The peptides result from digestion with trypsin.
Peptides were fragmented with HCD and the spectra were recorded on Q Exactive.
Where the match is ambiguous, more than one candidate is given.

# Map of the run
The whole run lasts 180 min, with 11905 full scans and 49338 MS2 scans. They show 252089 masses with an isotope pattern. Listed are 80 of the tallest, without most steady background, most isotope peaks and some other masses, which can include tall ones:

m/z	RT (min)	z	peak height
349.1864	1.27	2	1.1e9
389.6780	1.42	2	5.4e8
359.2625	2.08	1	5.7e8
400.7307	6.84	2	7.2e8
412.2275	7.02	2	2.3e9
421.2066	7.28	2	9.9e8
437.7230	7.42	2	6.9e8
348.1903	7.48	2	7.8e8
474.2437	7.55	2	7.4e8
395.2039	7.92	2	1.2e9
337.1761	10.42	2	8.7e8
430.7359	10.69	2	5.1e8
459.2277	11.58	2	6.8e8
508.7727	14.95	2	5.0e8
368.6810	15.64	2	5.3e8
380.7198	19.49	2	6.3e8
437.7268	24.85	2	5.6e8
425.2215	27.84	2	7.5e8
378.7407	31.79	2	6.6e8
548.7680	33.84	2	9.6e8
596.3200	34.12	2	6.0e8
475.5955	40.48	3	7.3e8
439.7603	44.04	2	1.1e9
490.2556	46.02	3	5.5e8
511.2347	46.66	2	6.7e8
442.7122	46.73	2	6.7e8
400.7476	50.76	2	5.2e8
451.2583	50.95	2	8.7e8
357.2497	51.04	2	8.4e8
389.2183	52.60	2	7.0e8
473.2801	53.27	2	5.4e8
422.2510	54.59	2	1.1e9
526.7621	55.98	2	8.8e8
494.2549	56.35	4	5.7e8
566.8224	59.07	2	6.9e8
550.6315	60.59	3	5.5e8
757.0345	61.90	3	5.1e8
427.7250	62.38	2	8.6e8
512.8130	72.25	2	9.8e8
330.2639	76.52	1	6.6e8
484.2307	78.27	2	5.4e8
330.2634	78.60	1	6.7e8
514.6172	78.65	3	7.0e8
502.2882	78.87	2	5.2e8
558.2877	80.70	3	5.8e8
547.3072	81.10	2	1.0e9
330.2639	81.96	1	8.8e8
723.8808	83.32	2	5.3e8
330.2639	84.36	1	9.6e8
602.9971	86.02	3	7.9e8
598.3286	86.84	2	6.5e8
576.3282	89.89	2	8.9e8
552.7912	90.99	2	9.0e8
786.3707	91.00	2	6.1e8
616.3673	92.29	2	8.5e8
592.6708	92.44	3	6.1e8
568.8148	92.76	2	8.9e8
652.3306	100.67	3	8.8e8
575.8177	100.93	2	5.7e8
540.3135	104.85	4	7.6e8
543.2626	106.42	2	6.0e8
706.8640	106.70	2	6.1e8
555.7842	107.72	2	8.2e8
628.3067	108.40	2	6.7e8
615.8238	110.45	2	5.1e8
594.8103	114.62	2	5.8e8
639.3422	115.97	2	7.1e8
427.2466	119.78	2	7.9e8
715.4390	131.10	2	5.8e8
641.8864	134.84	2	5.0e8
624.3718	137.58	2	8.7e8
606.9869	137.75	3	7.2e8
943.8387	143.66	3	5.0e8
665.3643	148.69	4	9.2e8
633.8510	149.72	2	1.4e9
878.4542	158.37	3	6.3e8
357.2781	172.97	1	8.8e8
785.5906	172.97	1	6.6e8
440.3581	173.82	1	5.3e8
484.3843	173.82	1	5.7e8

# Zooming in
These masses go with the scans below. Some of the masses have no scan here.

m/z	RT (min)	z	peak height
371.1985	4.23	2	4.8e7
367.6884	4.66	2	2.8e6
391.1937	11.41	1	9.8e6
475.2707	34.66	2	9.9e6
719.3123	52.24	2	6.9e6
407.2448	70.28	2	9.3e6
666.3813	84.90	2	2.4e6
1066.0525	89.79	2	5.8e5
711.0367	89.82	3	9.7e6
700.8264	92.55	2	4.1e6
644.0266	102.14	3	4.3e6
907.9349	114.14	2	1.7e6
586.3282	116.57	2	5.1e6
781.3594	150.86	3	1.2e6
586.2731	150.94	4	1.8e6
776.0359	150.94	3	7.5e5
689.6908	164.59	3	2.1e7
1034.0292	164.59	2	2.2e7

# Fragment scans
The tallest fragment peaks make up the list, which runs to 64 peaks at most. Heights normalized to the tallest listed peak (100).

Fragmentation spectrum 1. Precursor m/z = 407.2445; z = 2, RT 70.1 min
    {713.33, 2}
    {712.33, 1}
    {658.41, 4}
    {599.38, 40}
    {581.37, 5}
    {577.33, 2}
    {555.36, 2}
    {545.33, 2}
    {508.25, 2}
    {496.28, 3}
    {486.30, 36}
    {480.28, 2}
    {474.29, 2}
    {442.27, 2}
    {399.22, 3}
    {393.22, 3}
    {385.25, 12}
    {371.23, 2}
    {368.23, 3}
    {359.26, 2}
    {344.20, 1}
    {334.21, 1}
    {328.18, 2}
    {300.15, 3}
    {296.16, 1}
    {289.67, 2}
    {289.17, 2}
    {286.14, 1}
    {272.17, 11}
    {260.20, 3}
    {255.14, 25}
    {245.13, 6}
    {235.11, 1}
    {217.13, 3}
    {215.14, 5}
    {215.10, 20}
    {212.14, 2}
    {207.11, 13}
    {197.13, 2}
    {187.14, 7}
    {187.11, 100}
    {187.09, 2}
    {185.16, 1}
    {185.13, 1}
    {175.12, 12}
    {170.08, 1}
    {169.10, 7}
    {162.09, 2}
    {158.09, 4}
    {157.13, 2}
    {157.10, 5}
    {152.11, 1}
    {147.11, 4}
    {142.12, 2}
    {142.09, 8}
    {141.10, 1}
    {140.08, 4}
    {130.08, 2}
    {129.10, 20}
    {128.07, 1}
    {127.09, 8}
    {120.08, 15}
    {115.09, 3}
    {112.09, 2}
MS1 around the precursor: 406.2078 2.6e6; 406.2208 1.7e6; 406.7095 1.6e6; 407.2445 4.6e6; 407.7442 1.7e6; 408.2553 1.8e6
Leading candidate: DVLTLPR
Reliability: 0.98
Labelled peaks: a_2 at 187.11, y_5 at 599.38, y_4 at 486.30, y_2-17 at 255.14, b_2 at 215.10, y_3 at 385.25, y_1 at 175.12, y_2 at 272.17, internal-LT-28 at 187.14, internal-LT at 215.14, y_5-18 at 581.37, y_1-17 at 158.09, y_3-17 at 368.23, imm R-17 at 112.09, b_3 at 328.18, internal-LT-18 at 197.13

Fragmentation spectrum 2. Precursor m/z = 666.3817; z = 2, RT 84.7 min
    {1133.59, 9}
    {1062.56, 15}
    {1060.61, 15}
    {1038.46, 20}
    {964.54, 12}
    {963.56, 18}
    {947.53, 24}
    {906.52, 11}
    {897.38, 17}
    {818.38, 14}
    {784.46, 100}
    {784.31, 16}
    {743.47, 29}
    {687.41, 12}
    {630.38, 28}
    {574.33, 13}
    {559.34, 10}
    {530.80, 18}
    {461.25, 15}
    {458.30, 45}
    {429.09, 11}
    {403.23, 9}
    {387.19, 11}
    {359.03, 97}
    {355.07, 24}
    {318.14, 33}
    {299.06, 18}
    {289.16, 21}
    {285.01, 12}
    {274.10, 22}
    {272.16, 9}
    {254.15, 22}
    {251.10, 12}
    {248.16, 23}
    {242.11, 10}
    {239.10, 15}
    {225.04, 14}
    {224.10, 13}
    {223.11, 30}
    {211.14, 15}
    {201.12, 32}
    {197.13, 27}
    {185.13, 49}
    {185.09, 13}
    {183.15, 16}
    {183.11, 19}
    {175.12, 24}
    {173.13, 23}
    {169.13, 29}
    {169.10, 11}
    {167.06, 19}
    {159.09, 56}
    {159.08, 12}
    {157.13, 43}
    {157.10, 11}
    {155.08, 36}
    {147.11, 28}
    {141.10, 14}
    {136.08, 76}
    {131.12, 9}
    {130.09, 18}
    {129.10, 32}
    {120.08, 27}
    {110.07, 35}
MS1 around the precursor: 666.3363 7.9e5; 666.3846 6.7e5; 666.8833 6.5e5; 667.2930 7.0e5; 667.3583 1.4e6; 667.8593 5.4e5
Leading candidate: ALSPGYIATPLTK
Reliability: 0.99
Labelled peaks: imm Y at 136.08, b_2 at 185.13, y_4 at 458.30, a_2 at 157.13, internal-PGY at 318.14, y_1-18 at 129.10, y_7 at 743.47, y_1 at 147.11, y_6 at 630.38, y_2 at 248.16, b_3-18 at 254.15, y_1-17 at 130.09, y_10(2+) at 530.80, y_9 at 963.56, y_10 at 1060.61, internal-SPG-18 at 224.10, y_11(2+) at 574.33, y_8 at 906.52, y_5 at 559.34, internal-SPG at 242.11, b_3 at 272.16

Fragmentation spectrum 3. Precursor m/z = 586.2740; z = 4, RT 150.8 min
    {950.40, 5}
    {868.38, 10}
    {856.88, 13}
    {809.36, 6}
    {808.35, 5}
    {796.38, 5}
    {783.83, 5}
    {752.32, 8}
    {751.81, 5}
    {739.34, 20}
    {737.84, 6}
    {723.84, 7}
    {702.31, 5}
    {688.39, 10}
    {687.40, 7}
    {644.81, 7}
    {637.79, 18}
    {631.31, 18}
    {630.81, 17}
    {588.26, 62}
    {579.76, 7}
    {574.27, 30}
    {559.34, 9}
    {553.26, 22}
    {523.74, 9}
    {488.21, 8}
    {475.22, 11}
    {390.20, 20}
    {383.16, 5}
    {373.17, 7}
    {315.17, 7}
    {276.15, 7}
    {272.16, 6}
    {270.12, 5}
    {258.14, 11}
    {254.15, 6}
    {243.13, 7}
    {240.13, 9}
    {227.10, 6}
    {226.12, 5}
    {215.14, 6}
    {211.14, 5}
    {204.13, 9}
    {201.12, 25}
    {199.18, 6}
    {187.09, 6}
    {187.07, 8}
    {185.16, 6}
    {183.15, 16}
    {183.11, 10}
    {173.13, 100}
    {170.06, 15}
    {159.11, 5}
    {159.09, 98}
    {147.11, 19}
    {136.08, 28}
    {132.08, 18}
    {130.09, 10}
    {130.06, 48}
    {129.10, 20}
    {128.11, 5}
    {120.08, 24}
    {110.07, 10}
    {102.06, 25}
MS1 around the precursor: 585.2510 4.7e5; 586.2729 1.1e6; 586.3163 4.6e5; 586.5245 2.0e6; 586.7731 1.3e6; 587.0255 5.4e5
Leading candidate: SLGSVGEPIAPEIWEWYNEK plus a potassium ion in place of a proton (+37.956 Da), site not determined
Reliability: 0.90
Labelled peaks: a_2 at 173.13, imm W at 159.09, imm Y at 136.08, b_2 at 201.12, imm E at 102.06, y_4 at 553.26, y_1-18 at 129.10, y_3 at 390.20, y_5 at 739.34, y_1 at 147.11, internal-PI-28 at 183.15, y_13(2+) at 856.88, b_3 at 258.14, y_6 at 868.38, b_2-18 at 183.11, y_1-17 at 130.09, b_3-18 at 240.13, internal-GE at 187.07, y_2 at 276.15, y_3-17 at 373.17, y_3-17(2+) at 187.09, internal-EP at 227.10, y_12(2+) at 808.35, internal-PI at 211.14

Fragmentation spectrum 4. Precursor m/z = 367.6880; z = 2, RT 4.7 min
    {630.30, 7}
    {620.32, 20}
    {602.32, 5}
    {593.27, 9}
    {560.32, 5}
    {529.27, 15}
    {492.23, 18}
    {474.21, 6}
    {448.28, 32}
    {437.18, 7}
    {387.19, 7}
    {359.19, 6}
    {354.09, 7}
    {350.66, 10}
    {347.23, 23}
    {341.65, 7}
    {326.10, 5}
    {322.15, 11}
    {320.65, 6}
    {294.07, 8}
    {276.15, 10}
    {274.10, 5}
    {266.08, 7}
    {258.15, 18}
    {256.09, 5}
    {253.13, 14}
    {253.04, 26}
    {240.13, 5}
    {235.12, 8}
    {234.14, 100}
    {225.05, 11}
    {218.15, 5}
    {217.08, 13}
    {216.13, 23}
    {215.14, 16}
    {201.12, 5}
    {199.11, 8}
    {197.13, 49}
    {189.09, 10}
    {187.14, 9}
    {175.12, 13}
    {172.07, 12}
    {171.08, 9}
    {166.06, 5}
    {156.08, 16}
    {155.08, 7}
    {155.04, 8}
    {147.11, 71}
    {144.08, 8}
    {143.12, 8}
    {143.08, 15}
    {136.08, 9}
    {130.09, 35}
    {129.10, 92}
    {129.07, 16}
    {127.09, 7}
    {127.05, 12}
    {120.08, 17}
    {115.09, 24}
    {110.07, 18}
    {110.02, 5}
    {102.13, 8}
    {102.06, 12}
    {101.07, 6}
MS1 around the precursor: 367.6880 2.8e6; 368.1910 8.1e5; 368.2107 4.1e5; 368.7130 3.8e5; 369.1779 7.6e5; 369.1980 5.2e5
Leading candidate: NGDTLSK
Reliability: 0.95
Labelled peaks: y_2 at 234.14, y_1-18 at 129.10, y_1 at 147.11, y_1-17 at 130.09, y_4 at 448.28, y_2-18 at 216.13, y_3 at 347.23, y_6 at 620.32, b_2 at 172.07, b_2-17 at 155.04, a_2 at 144.08, internal-GDTL at 387.19, y_6-18 at 602.32, internal-GDT-18 at 256.09, internal-GDT at 274.10

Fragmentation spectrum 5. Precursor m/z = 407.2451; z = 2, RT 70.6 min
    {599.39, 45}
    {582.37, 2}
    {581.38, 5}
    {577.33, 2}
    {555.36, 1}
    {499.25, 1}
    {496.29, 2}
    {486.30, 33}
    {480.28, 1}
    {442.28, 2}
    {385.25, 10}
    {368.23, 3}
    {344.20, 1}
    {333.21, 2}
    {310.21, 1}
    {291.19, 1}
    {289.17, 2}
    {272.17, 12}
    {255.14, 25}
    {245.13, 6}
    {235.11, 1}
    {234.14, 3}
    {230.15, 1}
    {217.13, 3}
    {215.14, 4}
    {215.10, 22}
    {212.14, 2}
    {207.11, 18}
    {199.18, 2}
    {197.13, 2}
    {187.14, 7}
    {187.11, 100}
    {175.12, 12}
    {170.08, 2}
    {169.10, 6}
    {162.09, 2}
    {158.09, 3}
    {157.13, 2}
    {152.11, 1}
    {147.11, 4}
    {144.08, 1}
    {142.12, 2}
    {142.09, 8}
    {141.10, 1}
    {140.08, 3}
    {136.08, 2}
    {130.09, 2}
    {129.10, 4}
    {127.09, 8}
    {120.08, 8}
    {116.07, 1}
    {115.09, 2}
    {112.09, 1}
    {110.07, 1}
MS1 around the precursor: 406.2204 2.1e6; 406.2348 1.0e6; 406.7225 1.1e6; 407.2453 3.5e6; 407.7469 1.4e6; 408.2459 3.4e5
The same precursor as scan 1. The peaks in common include that scan's b_2, y_1, y_2, y_3, y_4 and y_5.
Leading candidate: DVLTLPR
Reliability: 0.99
Labelled peaks: a_2 at 187.11, y_5 at 599.39, y_4 at 486.30, y_2-17 at 255.14, b_2 at 215.10, y_2 at 272.17, y_1 at 175.12, y_3 at 385.25, y_5-18 at 581.38, y_1-17 at 158.09, y_3-17 at 368.23, imm R-17 at 112.09, y_5-18(2+) at 291.19

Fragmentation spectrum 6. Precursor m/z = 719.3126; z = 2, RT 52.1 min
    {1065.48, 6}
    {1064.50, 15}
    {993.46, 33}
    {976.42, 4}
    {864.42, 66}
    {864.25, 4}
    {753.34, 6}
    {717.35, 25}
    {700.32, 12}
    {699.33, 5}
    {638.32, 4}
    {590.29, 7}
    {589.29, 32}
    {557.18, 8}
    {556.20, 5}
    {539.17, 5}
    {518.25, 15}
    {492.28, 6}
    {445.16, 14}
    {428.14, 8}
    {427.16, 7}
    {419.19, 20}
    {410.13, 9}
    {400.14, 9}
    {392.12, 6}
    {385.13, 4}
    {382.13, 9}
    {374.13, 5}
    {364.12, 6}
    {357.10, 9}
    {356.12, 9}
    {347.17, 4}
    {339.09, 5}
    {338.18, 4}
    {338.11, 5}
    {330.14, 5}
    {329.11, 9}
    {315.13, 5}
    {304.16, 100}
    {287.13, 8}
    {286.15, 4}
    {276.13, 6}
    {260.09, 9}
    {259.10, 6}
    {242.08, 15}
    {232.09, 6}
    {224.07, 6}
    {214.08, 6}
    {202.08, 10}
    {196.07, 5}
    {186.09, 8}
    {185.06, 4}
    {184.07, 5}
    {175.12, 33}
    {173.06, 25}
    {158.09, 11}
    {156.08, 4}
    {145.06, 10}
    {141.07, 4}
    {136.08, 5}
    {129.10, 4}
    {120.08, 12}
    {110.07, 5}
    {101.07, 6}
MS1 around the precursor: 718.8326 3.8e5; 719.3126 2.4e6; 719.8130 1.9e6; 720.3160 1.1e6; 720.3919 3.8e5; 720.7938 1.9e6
Leading candidate: DGSNAEFQAVDER
Reliability: 0.99
Labelled peaks: y_2 at 304.16, y_7 at 864.42, y_1 at 175.12, y_8 at 993.46, y_5 at 589.29, b_2 at 173.06, y_6 at 717.35, y_3 at 419.19, b_3-18 at 242.08, y_9 at 1064.50, y_4 at 518.25, b_5 at 445.16, y_6-17 at 700.32, imm F at 120.08, y_1-17 at 158.09, internal-SN at 202.08, a_2 at 145.06, b_4-18 at 356.12, b_4-17 at 357.10, b_3 at 260.09, b_6-17 at 557.18, y_2-17 at 287.13, b_5-17 at 428.14, internal-NA at 186.09, b_5-18 at 427.16, a_3 at 232.09, internal-GSN at 259.10, imm Q at 101.07, internal-FQ at 276.13, b_4 at 374.13, internal-SN-18 at 184.07, internal-GSNA at 330.14, y_6-18 at 699.33, internal-NAE at 315.13, b_6-18 at 556.20, internal-FQA at 347.17, y_8-17 at 976.42, y_2-18 at 286.15

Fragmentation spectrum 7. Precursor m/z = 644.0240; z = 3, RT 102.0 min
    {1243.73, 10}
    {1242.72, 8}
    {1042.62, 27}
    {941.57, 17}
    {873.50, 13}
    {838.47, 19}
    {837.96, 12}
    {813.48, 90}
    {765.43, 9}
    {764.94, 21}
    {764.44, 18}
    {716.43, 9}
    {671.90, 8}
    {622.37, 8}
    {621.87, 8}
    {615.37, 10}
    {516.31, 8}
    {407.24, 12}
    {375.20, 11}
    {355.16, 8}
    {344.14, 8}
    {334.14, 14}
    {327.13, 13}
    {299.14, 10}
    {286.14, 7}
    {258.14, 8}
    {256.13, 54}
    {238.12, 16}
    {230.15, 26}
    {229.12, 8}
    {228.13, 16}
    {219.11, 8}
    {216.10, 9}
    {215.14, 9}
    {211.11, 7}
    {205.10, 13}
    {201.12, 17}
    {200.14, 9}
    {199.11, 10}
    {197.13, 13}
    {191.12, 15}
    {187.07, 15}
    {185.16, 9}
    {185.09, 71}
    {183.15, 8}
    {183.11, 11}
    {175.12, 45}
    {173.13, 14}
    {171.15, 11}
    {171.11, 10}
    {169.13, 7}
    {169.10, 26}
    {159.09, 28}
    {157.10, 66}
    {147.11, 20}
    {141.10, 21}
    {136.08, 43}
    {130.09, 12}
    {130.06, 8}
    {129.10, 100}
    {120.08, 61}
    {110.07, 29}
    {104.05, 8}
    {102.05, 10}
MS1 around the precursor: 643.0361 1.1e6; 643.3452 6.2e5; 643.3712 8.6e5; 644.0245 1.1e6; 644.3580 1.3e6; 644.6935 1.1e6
Leading candidate: SPAFGEVSITKPTVLIDR
Reliability: 0.99
Labelled peaks: y_7 at 813.48, b_2 at 185.09, a_2 at 157.10, imm F at 120.08, b_3 at 256.13, y_1 at 175.12, y_9 at 1042.62, internal-TK at 230.15, internal-PA at 169.10, internal-PA-28 at 141.10, y_14(2+) 13C at 764.94, y_14(2+) at 764.44, y_8 at 941.57, internal-SI at 201.12, b_3-18 at 238.12, a_3 at 228.13, internal-AF-28 at 191.12, internal-GE at 187.07, internal-FGE at 334.14, internal-SI-28 at 173.13, y_16(2+) at 873.50, internal-IT-18 at 197.13, internal-FG at 205.10, y_7(2+) at 407.24, y_15(2+) at 837.96, internal-SI-18 at 183.11, y_5 at 615.37, internal-PT at 199.11, imm E at 102.05, internal-PT-28 at 171.11, y_11 13C at 1243.73, y_6 at 716.43, internal-IT at 215.14, internal-AF at 219.11, y_11(2+) 13C at 622.37, y_11 at 1242.72, y_4 at 516.31, internal-EV at 229.12, y_11(2+) at 621.87, internal-EV-18 at 211.11, internal-GEV at 286.14

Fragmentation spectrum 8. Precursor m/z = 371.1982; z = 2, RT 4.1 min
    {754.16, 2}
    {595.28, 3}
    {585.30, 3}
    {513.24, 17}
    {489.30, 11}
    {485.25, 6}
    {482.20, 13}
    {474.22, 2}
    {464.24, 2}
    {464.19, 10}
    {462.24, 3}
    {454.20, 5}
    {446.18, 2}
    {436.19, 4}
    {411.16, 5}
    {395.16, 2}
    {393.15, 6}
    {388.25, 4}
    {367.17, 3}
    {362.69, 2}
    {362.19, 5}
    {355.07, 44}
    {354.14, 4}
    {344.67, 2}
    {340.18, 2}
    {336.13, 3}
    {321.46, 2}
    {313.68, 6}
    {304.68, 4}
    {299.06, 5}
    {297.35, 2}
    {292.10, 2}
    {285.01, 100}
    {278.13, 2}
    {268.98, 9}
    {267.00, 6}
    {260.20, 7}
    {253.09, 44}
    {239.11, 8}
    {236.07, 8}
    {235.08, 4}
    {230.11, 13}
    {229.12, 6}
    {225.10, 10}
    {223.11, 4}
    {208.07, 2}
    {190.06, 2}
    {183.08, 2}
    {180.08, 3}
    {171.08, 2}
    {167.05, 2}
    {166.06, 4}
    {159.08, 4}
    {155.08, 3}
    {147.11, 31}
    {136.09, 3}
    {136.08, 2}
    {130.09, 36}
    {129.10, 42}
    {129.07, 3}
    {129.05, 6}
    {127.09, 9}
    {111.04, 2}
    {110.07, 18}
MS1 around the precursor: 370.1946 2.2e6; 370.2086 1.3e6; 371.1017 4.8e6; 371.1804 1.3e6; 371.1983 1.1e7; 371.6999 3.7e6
Leading candidate: DHTGALK
Reliability: 0.99
Labelled peaks: b_2 at 253.09, y_1-18 at 129.10, y_1-17 at 130.09, y_1 at 147.11, imm H at 110.07, internal-TGA at 230.11, b_5 at 482.20, y_5 at 489.30, b_5-18 at 464.19, a_2 at 225.10, y_2 at 260.20, b_4-18 at 393.15, y_6(2+) at 313.68, b_4 at 411.16, p-18(2+) at 362.19, a_5 at 454.20, b_3 at 354.14, y_6-18(2+) at 304.68, y_4 at 388.25, b_2-18 at 235.08, b_6 at 595.28, b_3-18 at 336.13, internal-HTGA at 367.17, p-17(2+) at 362.69

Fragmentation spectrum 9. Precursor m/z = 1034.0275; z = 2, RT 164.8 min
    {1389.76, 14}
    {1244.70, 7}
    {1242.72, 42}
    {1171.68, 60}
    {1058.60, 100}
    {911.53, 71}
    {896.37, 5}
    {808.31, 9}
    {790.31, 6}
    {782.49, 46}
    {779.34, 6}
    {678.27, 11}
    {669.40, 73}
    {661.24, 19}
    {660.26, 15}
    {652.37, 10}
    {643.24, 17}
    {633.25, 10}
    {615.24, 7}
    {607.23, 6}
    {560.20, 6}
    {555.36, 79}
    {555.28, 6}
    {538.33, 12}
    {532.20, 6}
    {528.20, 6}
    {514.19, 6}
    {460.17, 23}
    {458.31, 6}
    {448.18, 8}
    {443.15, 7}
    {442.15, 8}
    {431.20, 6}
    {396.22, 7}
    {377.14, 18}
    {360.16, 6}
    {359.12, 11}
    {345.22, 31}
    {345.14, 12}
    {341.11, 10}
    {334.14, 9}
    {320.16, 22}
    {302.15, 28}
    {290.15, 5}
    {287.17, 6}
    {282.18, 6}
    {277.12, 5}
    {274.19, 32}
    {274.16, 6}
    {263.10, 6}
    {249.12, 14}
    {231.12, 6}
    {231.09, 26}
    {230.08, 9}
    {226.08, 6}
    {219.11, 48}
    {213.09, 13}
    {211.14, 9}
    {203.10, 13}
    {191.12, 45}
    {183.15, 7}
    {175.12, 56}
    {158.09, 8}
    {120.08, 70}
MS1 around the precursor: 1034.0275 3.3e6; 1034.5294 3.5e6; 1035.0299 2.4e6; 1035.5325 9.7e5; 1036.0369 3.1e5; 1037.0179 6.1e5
Leading candidate: AFTENDFALFEINPLAVR
Reliability: 0.99
Labelled peaks: y_9 at 1058.60, y_5 at 555.36, y_6 at 669.40, y_8 at 911.53, imm F at 120.08, y_10 at 1171.68, y_1 at 175.12, b_2 at 219.11, y_7 at 782.49, a_2 at 191.12, y_11 at 1242.72, y_2 at 274.19, y_3 at 345.22, b_3-18 at 302.15, internal-TE at 231.09, internal-TEND at 460.17, b_3 at 320.16, b_6-17 at 661.24, internal-NDF at 377.14, b_6-18 at 660.26, internal-FT at 249.12, internal-TE-18 at 213.09, internal-TE-28 at 203.10, y_5-17 at 538.33, internal-TEN at 345.14, internal-END at 359.12, b_6 at 678.27, internal-END-18 at 341.11, b_7-17 at 808.31, internal-DFA at 334.14, internal-ND at 230.08, internal-PL at 211.14, internal-NDFA at 448.18, y_1-17 at 158.09, internal-NPLA at 396.22, internal-PL-28 at 183.15, internal-PLA at 282.18, internal-DF at 263.10, y_4 at 458.31, internal-FE at 277.12

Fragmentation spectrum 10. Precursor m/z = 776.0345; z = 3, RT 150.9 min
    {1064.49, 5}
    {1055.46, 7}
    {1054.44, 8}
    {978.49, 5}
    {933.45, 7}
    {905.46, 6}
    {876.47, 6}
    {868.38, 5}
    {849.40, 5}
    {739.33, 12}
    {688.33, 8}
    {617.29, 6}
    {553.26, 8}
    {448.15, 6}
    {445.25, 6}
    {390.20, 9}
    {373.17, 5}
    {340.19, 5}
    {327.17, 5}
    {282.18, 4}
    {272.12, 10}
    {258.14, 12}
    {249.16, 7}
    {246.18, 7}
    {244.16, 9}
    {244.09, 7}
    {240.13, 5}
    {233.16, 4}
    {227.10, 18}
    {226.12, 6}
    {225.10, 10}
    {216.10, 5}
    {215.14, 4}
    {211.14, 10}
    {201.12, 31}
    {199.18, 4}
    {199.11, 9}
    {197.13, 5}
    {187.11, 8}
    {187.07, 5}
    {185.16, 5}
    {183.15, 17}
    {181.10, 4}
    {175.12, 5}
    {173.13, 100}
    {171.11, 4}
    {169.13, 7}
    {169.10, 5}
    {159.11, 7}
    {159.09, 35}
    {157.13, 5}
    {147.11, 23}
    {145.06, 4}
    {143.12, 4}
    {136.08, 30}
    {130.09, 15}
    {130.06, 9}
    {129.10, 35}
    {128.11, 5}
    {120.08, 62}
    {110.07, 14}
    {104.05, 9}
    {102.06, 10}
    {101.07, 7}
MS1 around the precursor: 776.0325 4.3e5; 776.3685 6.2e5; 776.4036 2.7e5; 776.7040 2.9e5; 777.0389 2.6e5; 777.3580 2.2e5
Leading candidate: SLGSVGEPIAPEIWEWYNEK with a sodium ion in place of a proton (+21.982 Da) (unlocalised)
Reliability: 0.40
Labelled peaks: a_2 at 173.13, y_1-18 at 129.10, imm W at 159.09, b_2 at 201.12, imm Y at 136.08, y_1 at 147.11, internal-PE at 227.10, internal-PI-28 at 183.15, y_1-17 at 130.09, b_3 at 258.14, y_5 at 739.33, imm E at 102.06, internal-PI at 211.14, y_3 at 390.20, y_2-17(2+) at 130.06, internal-PE-28 at 199.11, y_4 at 553.26, internal-SV at 187.11, y_10-18(2+) at 688.33, y_7 at 1054.44, internal-SV-28 at 159.11, internal-NE at 244.09, b_10 at 933.45, b_4-18 at 327.17, y_3-17 at 373.17, internal-NE-28 at 216.10, y_6 at 868.38, internal-AP at 169.10, internal-PEI at 340.19, b_3-18 at 240.13, internal-LG at 171.11, internal-GS at 145.06, internal-PIA at 282.18, internal-LG-28 at 143.12

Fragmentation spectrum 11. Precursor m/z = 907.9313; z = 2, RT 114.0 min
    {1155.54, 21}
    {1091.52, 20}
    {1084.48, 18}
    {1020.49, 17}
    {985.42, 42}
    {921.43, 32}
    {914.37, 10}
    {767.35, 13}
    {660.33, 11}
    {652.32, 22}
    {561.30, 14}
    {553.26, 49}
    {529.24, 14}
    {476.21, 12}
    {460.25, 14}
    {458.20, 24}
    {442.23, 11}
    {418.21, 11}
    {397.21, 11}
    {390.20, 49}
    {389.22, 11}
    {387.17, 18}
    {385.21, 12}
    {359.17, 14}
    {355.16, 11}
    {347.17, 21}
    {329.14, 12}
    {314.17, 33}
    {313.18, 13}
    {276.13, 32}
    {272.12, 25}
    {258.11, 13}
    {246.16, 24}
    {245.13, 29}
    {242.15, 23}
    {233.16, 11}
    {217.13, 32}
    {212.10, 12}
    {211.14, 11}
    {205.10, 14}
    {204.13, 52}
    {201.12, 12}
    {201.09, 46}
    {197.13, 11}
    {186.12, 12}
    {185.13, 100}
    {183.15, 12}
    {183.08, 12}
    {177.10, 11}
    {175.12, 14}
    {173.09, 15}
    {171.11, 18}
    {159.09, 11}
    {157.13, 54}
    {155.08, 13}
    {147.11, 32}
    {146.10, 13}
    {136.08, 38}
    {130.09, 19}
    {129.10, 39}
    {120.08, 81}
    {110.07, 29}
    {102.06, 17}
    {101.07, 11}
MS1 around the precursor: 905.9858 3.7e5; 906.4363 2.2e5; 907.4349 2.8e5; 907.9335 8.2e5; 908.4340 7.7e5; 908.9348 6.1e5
Leading candidate: LAEAGFAAVAM(ox)DVYGEGK
Reliability: 0.99
Labelled peaks: b_2 at 185.13, imm F at 120.08, a_2 at 157.13, y_2 at 204.13, y_4 at 390.20, y_5 at 553.26, internal-AE at 201.09, y_9 at 985.42, y_1-18 at 129.10, imm Y at 136.08, b_3 at 314.17, y_1 at 147.11, y_9-64 at 921.43, internal-AGF at 276.13, internal-AEA at 272.12, internal-AAV at 242.15, y_6 at 652.32, y_11 at 1155.54, internal-AGFA at 347.17, y_11-64 at 1091.52, y_1-17 at 130.09, internal-AV at 171.11, y_10 at 1084.48, imm E at 102.06, y_10-64 at 1020.49, internal-AE-28 at 173.09, internal-GF at 205.10, internal-EAG at 258.11, y_7 at 767.35, internal-AAVA at 313.18, internal-AE-18 at 183.08, y_2-18 at 186.12, internal-AEAG at 329.14, b_4 at 385.21, internal-FAAV at 389.22, internal-GF-28 at 177.10, b_7 at 660.33, b_5 at 442.23, y_8 at 914.37

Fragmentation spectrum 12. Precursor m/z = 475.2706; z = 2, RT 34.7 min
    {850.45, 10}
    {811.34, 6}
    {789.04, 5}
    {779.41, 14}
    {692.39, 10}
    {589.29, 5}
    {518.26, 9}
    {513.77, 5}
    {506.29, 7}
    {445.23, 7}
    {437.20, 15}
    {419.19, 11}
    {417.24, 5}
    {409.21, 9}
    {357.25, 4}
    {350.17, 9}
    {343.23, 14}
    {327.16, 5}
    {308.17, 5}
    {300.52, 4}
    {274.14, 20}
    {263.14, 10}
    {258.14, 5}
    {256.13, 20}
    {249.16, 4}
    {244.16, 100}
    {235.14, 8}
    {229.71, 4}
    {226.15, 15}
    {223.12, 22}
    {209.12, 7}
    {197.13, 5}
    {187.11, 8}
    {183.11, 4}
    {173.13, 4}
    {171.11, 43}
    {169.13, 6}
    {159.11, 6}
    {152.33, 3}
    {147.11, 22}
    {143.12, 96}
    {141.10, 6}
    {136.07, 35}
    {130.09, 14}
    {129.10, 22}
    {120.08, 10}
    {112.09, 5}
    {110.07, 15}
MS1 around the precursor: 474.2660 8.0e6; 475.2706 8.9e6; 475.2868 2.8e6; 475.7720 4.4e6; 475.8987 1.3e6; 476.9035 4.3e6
Leading candidate: VASSVYVPK
Reliability: 0.99
Labelled peaks: y_2 at 244.16, a_2 at 143.12, b_2 at 171.11, imm Y at 136.07, y_1-18 at 129.10, y_1 at 147.11, internal-SSV-18 at 256.13, internal-SSV at 274.14, internal-SSVY at 437.20, y_2-18 at 226.15, y_7 at 779.41, y_1-17 at 130.09, y_3 at 343.23, y_8 at 850.45, internal-VY at 263.14, y_6 at 692.39, internal-SVY at 350.17, internal-VY-28 at 235.14, internal-SV at 187.11, y_4 at 506.29, internal-VP-28 at 169.13, internal-SV-28 at 159.11, b_4-18 at 327.16, b_3 at 258.14, b_6-18 at 589.29, internal-VP at 197.13

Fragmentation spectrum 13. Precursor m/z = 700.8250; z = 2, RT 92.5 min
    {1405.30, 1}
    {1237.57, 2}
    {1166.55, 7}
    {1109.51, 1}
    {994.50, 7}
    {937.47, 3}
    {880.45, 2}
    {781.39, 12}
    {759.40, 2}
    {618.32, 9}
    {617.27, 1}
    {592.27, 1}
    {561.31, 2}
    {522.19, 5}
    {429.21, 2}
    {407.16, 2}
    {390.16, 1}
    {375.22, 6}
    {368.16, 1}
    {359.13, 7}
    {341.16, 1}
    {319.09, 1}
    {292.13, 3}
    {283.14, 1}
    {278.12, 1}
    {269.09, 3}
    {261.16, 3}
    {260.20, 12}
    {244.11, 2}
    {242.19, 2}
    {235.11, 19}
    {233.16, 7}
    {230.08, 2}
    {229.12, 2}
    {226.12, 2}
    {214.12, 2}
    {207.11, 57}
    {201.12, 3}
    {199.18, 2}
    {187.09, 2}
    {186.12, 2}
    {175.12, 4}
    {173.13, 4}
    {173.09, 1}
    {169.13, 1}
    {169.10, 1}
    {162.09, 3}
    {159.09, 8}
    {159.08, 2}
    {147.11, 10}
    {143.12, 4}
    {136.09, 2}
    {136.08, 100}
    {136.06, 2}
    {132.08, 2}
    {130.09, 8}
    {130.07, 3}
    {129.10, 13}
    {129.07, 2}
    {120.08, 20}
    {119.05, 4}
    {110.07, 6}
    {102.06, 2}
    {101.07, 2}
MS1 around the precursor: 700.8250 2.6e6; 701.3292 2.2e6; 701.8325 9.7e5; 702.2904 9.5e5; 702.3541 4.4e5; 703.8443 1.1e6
Leading candidate: YAGN(deam)GGVYGWDLK
Reliability: 0.99
Labelled peaks: imm Y at 136.08, a_2 at 207.11, b_2 at 235.11, y_1-18 at 129.10, y_2 at 260.20, y_6 at 781.39, y_1 at 147.11, y_5 at 618.32, imm W at 159.09, y_1-17 at 130.09, y_11 at 1166.55, internal-GWD at 359.13, y_9 at 994.50, y_3 at 375.22, internal-YGWD at 522.19, b_3 at 292.13, y_8 at 937.47, internal-DL-28 at 201.12, internal-GN(deam)G at 230.08, internal-AG at 129.07, y_4 at 561.31, y_2-18 at 242.19, y_7 at 880.45, internal-GGV at 214.12, y_12 at 1237.57, internal-DL at 229.12, internal-AG-28 at 101.07

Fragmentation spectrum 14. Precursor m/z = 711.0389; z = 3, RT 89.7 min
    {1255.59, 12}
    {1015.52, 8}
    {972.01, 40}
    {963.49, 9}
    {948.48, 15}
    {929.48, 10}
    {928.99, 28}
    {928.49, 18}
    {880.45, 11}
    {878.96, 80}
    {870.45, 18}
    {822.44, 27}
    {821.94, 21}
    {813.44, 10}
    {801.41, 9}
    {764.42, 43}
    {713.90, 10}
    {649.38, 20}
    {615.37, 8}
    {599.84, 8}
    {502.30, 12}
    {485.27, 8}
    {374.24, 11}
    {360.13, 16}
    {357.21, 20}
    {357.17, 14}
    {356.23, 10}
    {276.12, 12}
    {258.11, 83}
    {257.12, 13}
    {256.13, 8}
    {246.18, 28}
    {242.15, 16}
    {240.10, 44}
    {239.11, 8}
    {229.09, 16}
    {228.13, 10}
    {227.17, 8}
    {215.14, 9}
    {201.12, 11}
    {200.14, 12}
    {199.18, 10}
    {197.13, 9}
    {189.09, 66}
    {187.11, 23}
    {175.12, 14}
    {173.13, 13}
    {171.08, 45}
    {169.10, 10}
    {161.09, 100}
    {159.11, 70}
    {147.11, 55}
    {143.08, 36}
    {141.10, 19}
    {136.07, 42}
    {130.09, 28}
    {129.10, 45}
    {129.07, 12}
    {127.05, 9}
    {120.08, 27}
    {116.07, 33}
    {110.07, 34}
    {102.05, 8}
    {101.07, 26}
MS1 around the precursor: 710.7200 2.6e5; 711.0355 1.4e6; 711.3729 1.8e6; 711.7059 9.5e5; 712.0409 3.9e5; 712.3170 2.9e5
Leading candidate: TSSVNDTEVRGEQLLQQVK
Reliability: 0.99
Labelled peaks: a_2 at 161.09, b_3-18 at 258.11, y_15(2+) at 878.96, internal-SV-28 at 159.11, b_2 at 189.09, y_1 at 147.11, b_2-18 at 171.08, y_1-18 at 129.10, y_13(2+) at 764.42, y_17(2+) at 972.01, y_1-17 at 130.09, y_16(2+) 13C at 928.99, y_2 at 246.18, y_14(2+) 13C at 822.44, imm Q at 101.07, internal-SV at 187.11, y_14(2+) at 821.94, y_11(2+) at 649.38, y_3-17 at 357.21, y_15-17(2+) at 870.45, y_16(2+) at 928.49, internal-QL at 242.15, b_4-18 at 357.17, internal-QQ at 257.12, y_4 at 502.30, internal-QV-28 at 200.14, b_3 at 276.12, y_3 at 374.24, internal-QV at 228.13, y_12(2+) at 713.90, internal-SV-18 at 169.10, internal-LL-28 at 199.18, y_3-18 at 356.23, y_17-17(2+) at 963.49, imm E at 102.05, y_5 at 615.37, y_4-17 at 485.27, internal-LL at 227.17, y_10(2+) at 599.84, y_18(2+) at 1015.52

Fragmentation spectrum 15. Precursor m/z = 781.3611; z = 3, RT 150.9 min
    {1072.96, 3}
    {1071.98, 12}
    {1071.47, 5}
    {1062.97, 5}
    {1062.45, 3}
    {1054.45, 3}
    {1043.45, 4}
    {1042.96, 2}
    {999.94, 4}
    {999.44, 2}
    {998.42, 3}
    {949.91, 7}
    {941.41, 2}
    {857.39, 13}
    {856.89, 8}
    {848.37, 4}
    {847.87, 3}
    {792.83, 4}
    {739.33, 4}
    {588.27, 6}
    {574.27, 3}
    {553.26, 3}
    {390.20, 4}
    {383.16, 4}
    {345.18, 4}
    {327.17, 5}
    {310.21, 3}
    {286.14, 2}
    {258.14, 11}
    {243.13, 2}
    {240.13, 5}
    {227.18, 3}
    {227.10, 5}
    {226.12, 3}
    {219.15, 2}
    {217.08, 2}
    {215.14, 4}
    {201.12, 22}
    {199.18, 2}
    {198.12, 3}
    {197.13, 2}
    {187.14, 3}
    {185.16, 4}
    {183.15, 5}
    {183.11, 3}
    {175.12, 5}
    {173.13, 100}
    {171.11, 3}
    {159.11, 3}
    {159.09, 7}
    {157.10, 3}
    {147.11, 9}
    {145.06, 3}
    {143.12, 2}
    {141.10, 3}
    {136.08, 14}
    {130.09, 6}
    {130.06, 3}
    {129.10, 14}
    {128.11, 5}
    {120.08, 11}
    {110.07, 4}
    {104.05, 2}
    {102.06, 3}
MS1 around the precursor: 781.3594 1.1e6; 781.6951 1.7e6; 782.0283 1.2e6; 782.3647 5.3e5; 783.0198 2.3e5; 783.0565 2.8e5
Leading candidate: SLGSVGEPIAPEIWEWYNEK, carrying a potassium ion in place of a proton (+37.956 Da) at an undetermined site
Reliability: 0.40
Labelled peaks: a_2 at 173.13, b_2 at 201.12, y_1-18 at 129.10, imm Y at 136.08, y_18(2+) 13C at 1071.98, b_3 at 258.14, y_1 at 147.11, y_15(2+) at 949.91, imm W at 159.09, y_1-17 at 130.09, y_18(2+) at 1071.47, b_4-18 at 327.17, b_3-18 at 240.13, y_18-17(2+) at 1062.97, internal-PE at 227.10, b_4 at 345.18, internal-EI-28 at 215.14, y_5 at 739.33, y_16(2+) 13C at 999.94, y_3 at 390.20, internal-VG at 157.10, internal-LG at 171.11, y_4 at 553.26, imm E at 102.06, y_2-17(2+) at 130.06, y_18-18(2+) at 1062.45, y_7 at 1054.45, b_2-18 at 183.11, internal-GS at 145.06, internal-LG-28 at 143.12, y_16(2+) at 999.44, internal-EI at 243.13, y_17(2+) at 1042.96, y_15-17(2+) at 941.41

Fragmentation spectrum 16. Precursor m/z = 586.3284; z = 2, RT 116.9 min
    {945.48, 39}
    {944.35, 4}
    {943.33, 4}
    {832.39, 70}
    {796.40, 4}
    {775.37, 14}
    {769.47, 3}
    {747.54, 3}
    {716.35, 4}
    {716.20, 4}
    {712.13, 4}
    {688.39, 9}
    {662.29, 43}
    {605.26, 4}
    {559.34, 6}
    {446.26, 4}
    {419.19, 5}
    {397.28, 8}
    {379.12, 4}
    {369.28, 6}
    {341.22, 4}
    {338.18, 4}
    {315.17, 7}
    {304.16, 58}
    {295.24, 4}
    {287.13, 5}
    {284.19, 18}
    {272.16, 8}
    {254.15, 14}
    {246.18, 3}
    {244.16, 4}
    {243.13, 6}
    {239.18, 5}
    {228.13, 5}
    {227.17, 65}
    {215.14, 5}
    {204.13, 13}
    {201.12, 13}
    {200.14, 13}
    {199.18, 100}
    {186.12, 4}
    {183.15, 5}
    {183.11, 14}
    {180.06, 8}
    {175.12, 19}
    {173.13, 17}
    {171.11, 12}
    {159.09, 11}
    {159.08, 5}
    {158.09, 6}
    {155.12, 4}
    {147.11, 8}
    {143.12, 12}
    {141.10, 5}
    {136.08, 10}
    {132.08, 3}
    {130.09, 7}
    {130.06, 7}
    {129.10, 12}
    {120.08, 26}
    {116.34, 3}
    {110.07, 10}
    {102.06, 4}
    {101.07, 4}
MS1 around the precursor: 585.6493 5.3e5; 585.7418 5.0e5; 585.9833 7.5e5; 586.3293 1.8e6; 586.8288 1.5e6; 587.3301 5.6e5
Leading candidate: LLIGLGWDER
Reliability: 0.80
Next best: ILIGLGWDER (prob. 0.20)
These differ only by I and L, which have the same mass.
Labelled peaks (best match): a_2 at 199.18, y_7 at 832.39, b_2 at 227.17, y_2 at 304.16, y_5 at 662.29, y_8 at 945.48, y_1 at 175.12, internal-LIG at 284.19, y_6 at 775.37, internal-IG at 171.11, internal-IG-28 at 143.12, imm W at 159.09, b_4 at 397.28, y_1-17 at 158.09, y_2-17 at 287.13, internal-GLG at 228.13, y_3 at 419.19, imm E at 102.06, y_4 at 605.26, internal-IGLG at 341.22

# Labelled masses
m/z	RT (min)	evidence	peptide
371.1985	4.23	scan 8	DHTGALK
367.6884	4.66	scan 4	NGDTLSK
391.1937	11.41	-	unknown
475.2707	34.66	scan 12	VASSVYVPK
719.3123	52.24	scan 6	DGSNAEFQAVDER
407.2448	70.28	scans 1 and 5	DVLTLPR
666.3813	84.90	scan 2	ALSPGYIATPLTK
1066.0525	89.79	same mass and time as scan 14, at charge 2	TSSVNDTEVRGEQLLQQVK
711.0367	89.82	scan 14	TSSVNDTEVRGEQLLQQVK
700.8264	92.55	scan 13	YAGN(deam)GGVYGWDLK
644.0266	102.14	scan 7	SPAFGEVSITKPTVLIDR
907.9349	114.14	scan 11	LAEAGFAAVAM(ox)DVYGEGK
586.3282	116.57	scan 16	LLIGLGWDER (I or L uncertain)
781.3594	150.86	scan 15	SLGSVGEPIAPEIWEWYNEK with a potassium ion in place of a proton (+37.956 Da); the site is not settled (only a guess)
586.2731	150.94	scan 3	SLGSVGEPIAPEIWEWYNEK with a potassium ion in place of a proton (+37.956 Da) (unlocalised)
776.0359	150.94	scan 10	SLGSVGEPIAPEIWEWYNEK with a sodium ion in place of a proton (+21.982 Da) (unlocalised) (only a guess)
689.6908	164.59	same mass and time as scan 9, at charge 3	AFTENDFALFEINPLAVR
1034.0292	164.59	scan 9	AFTENDFALFEINPLAVR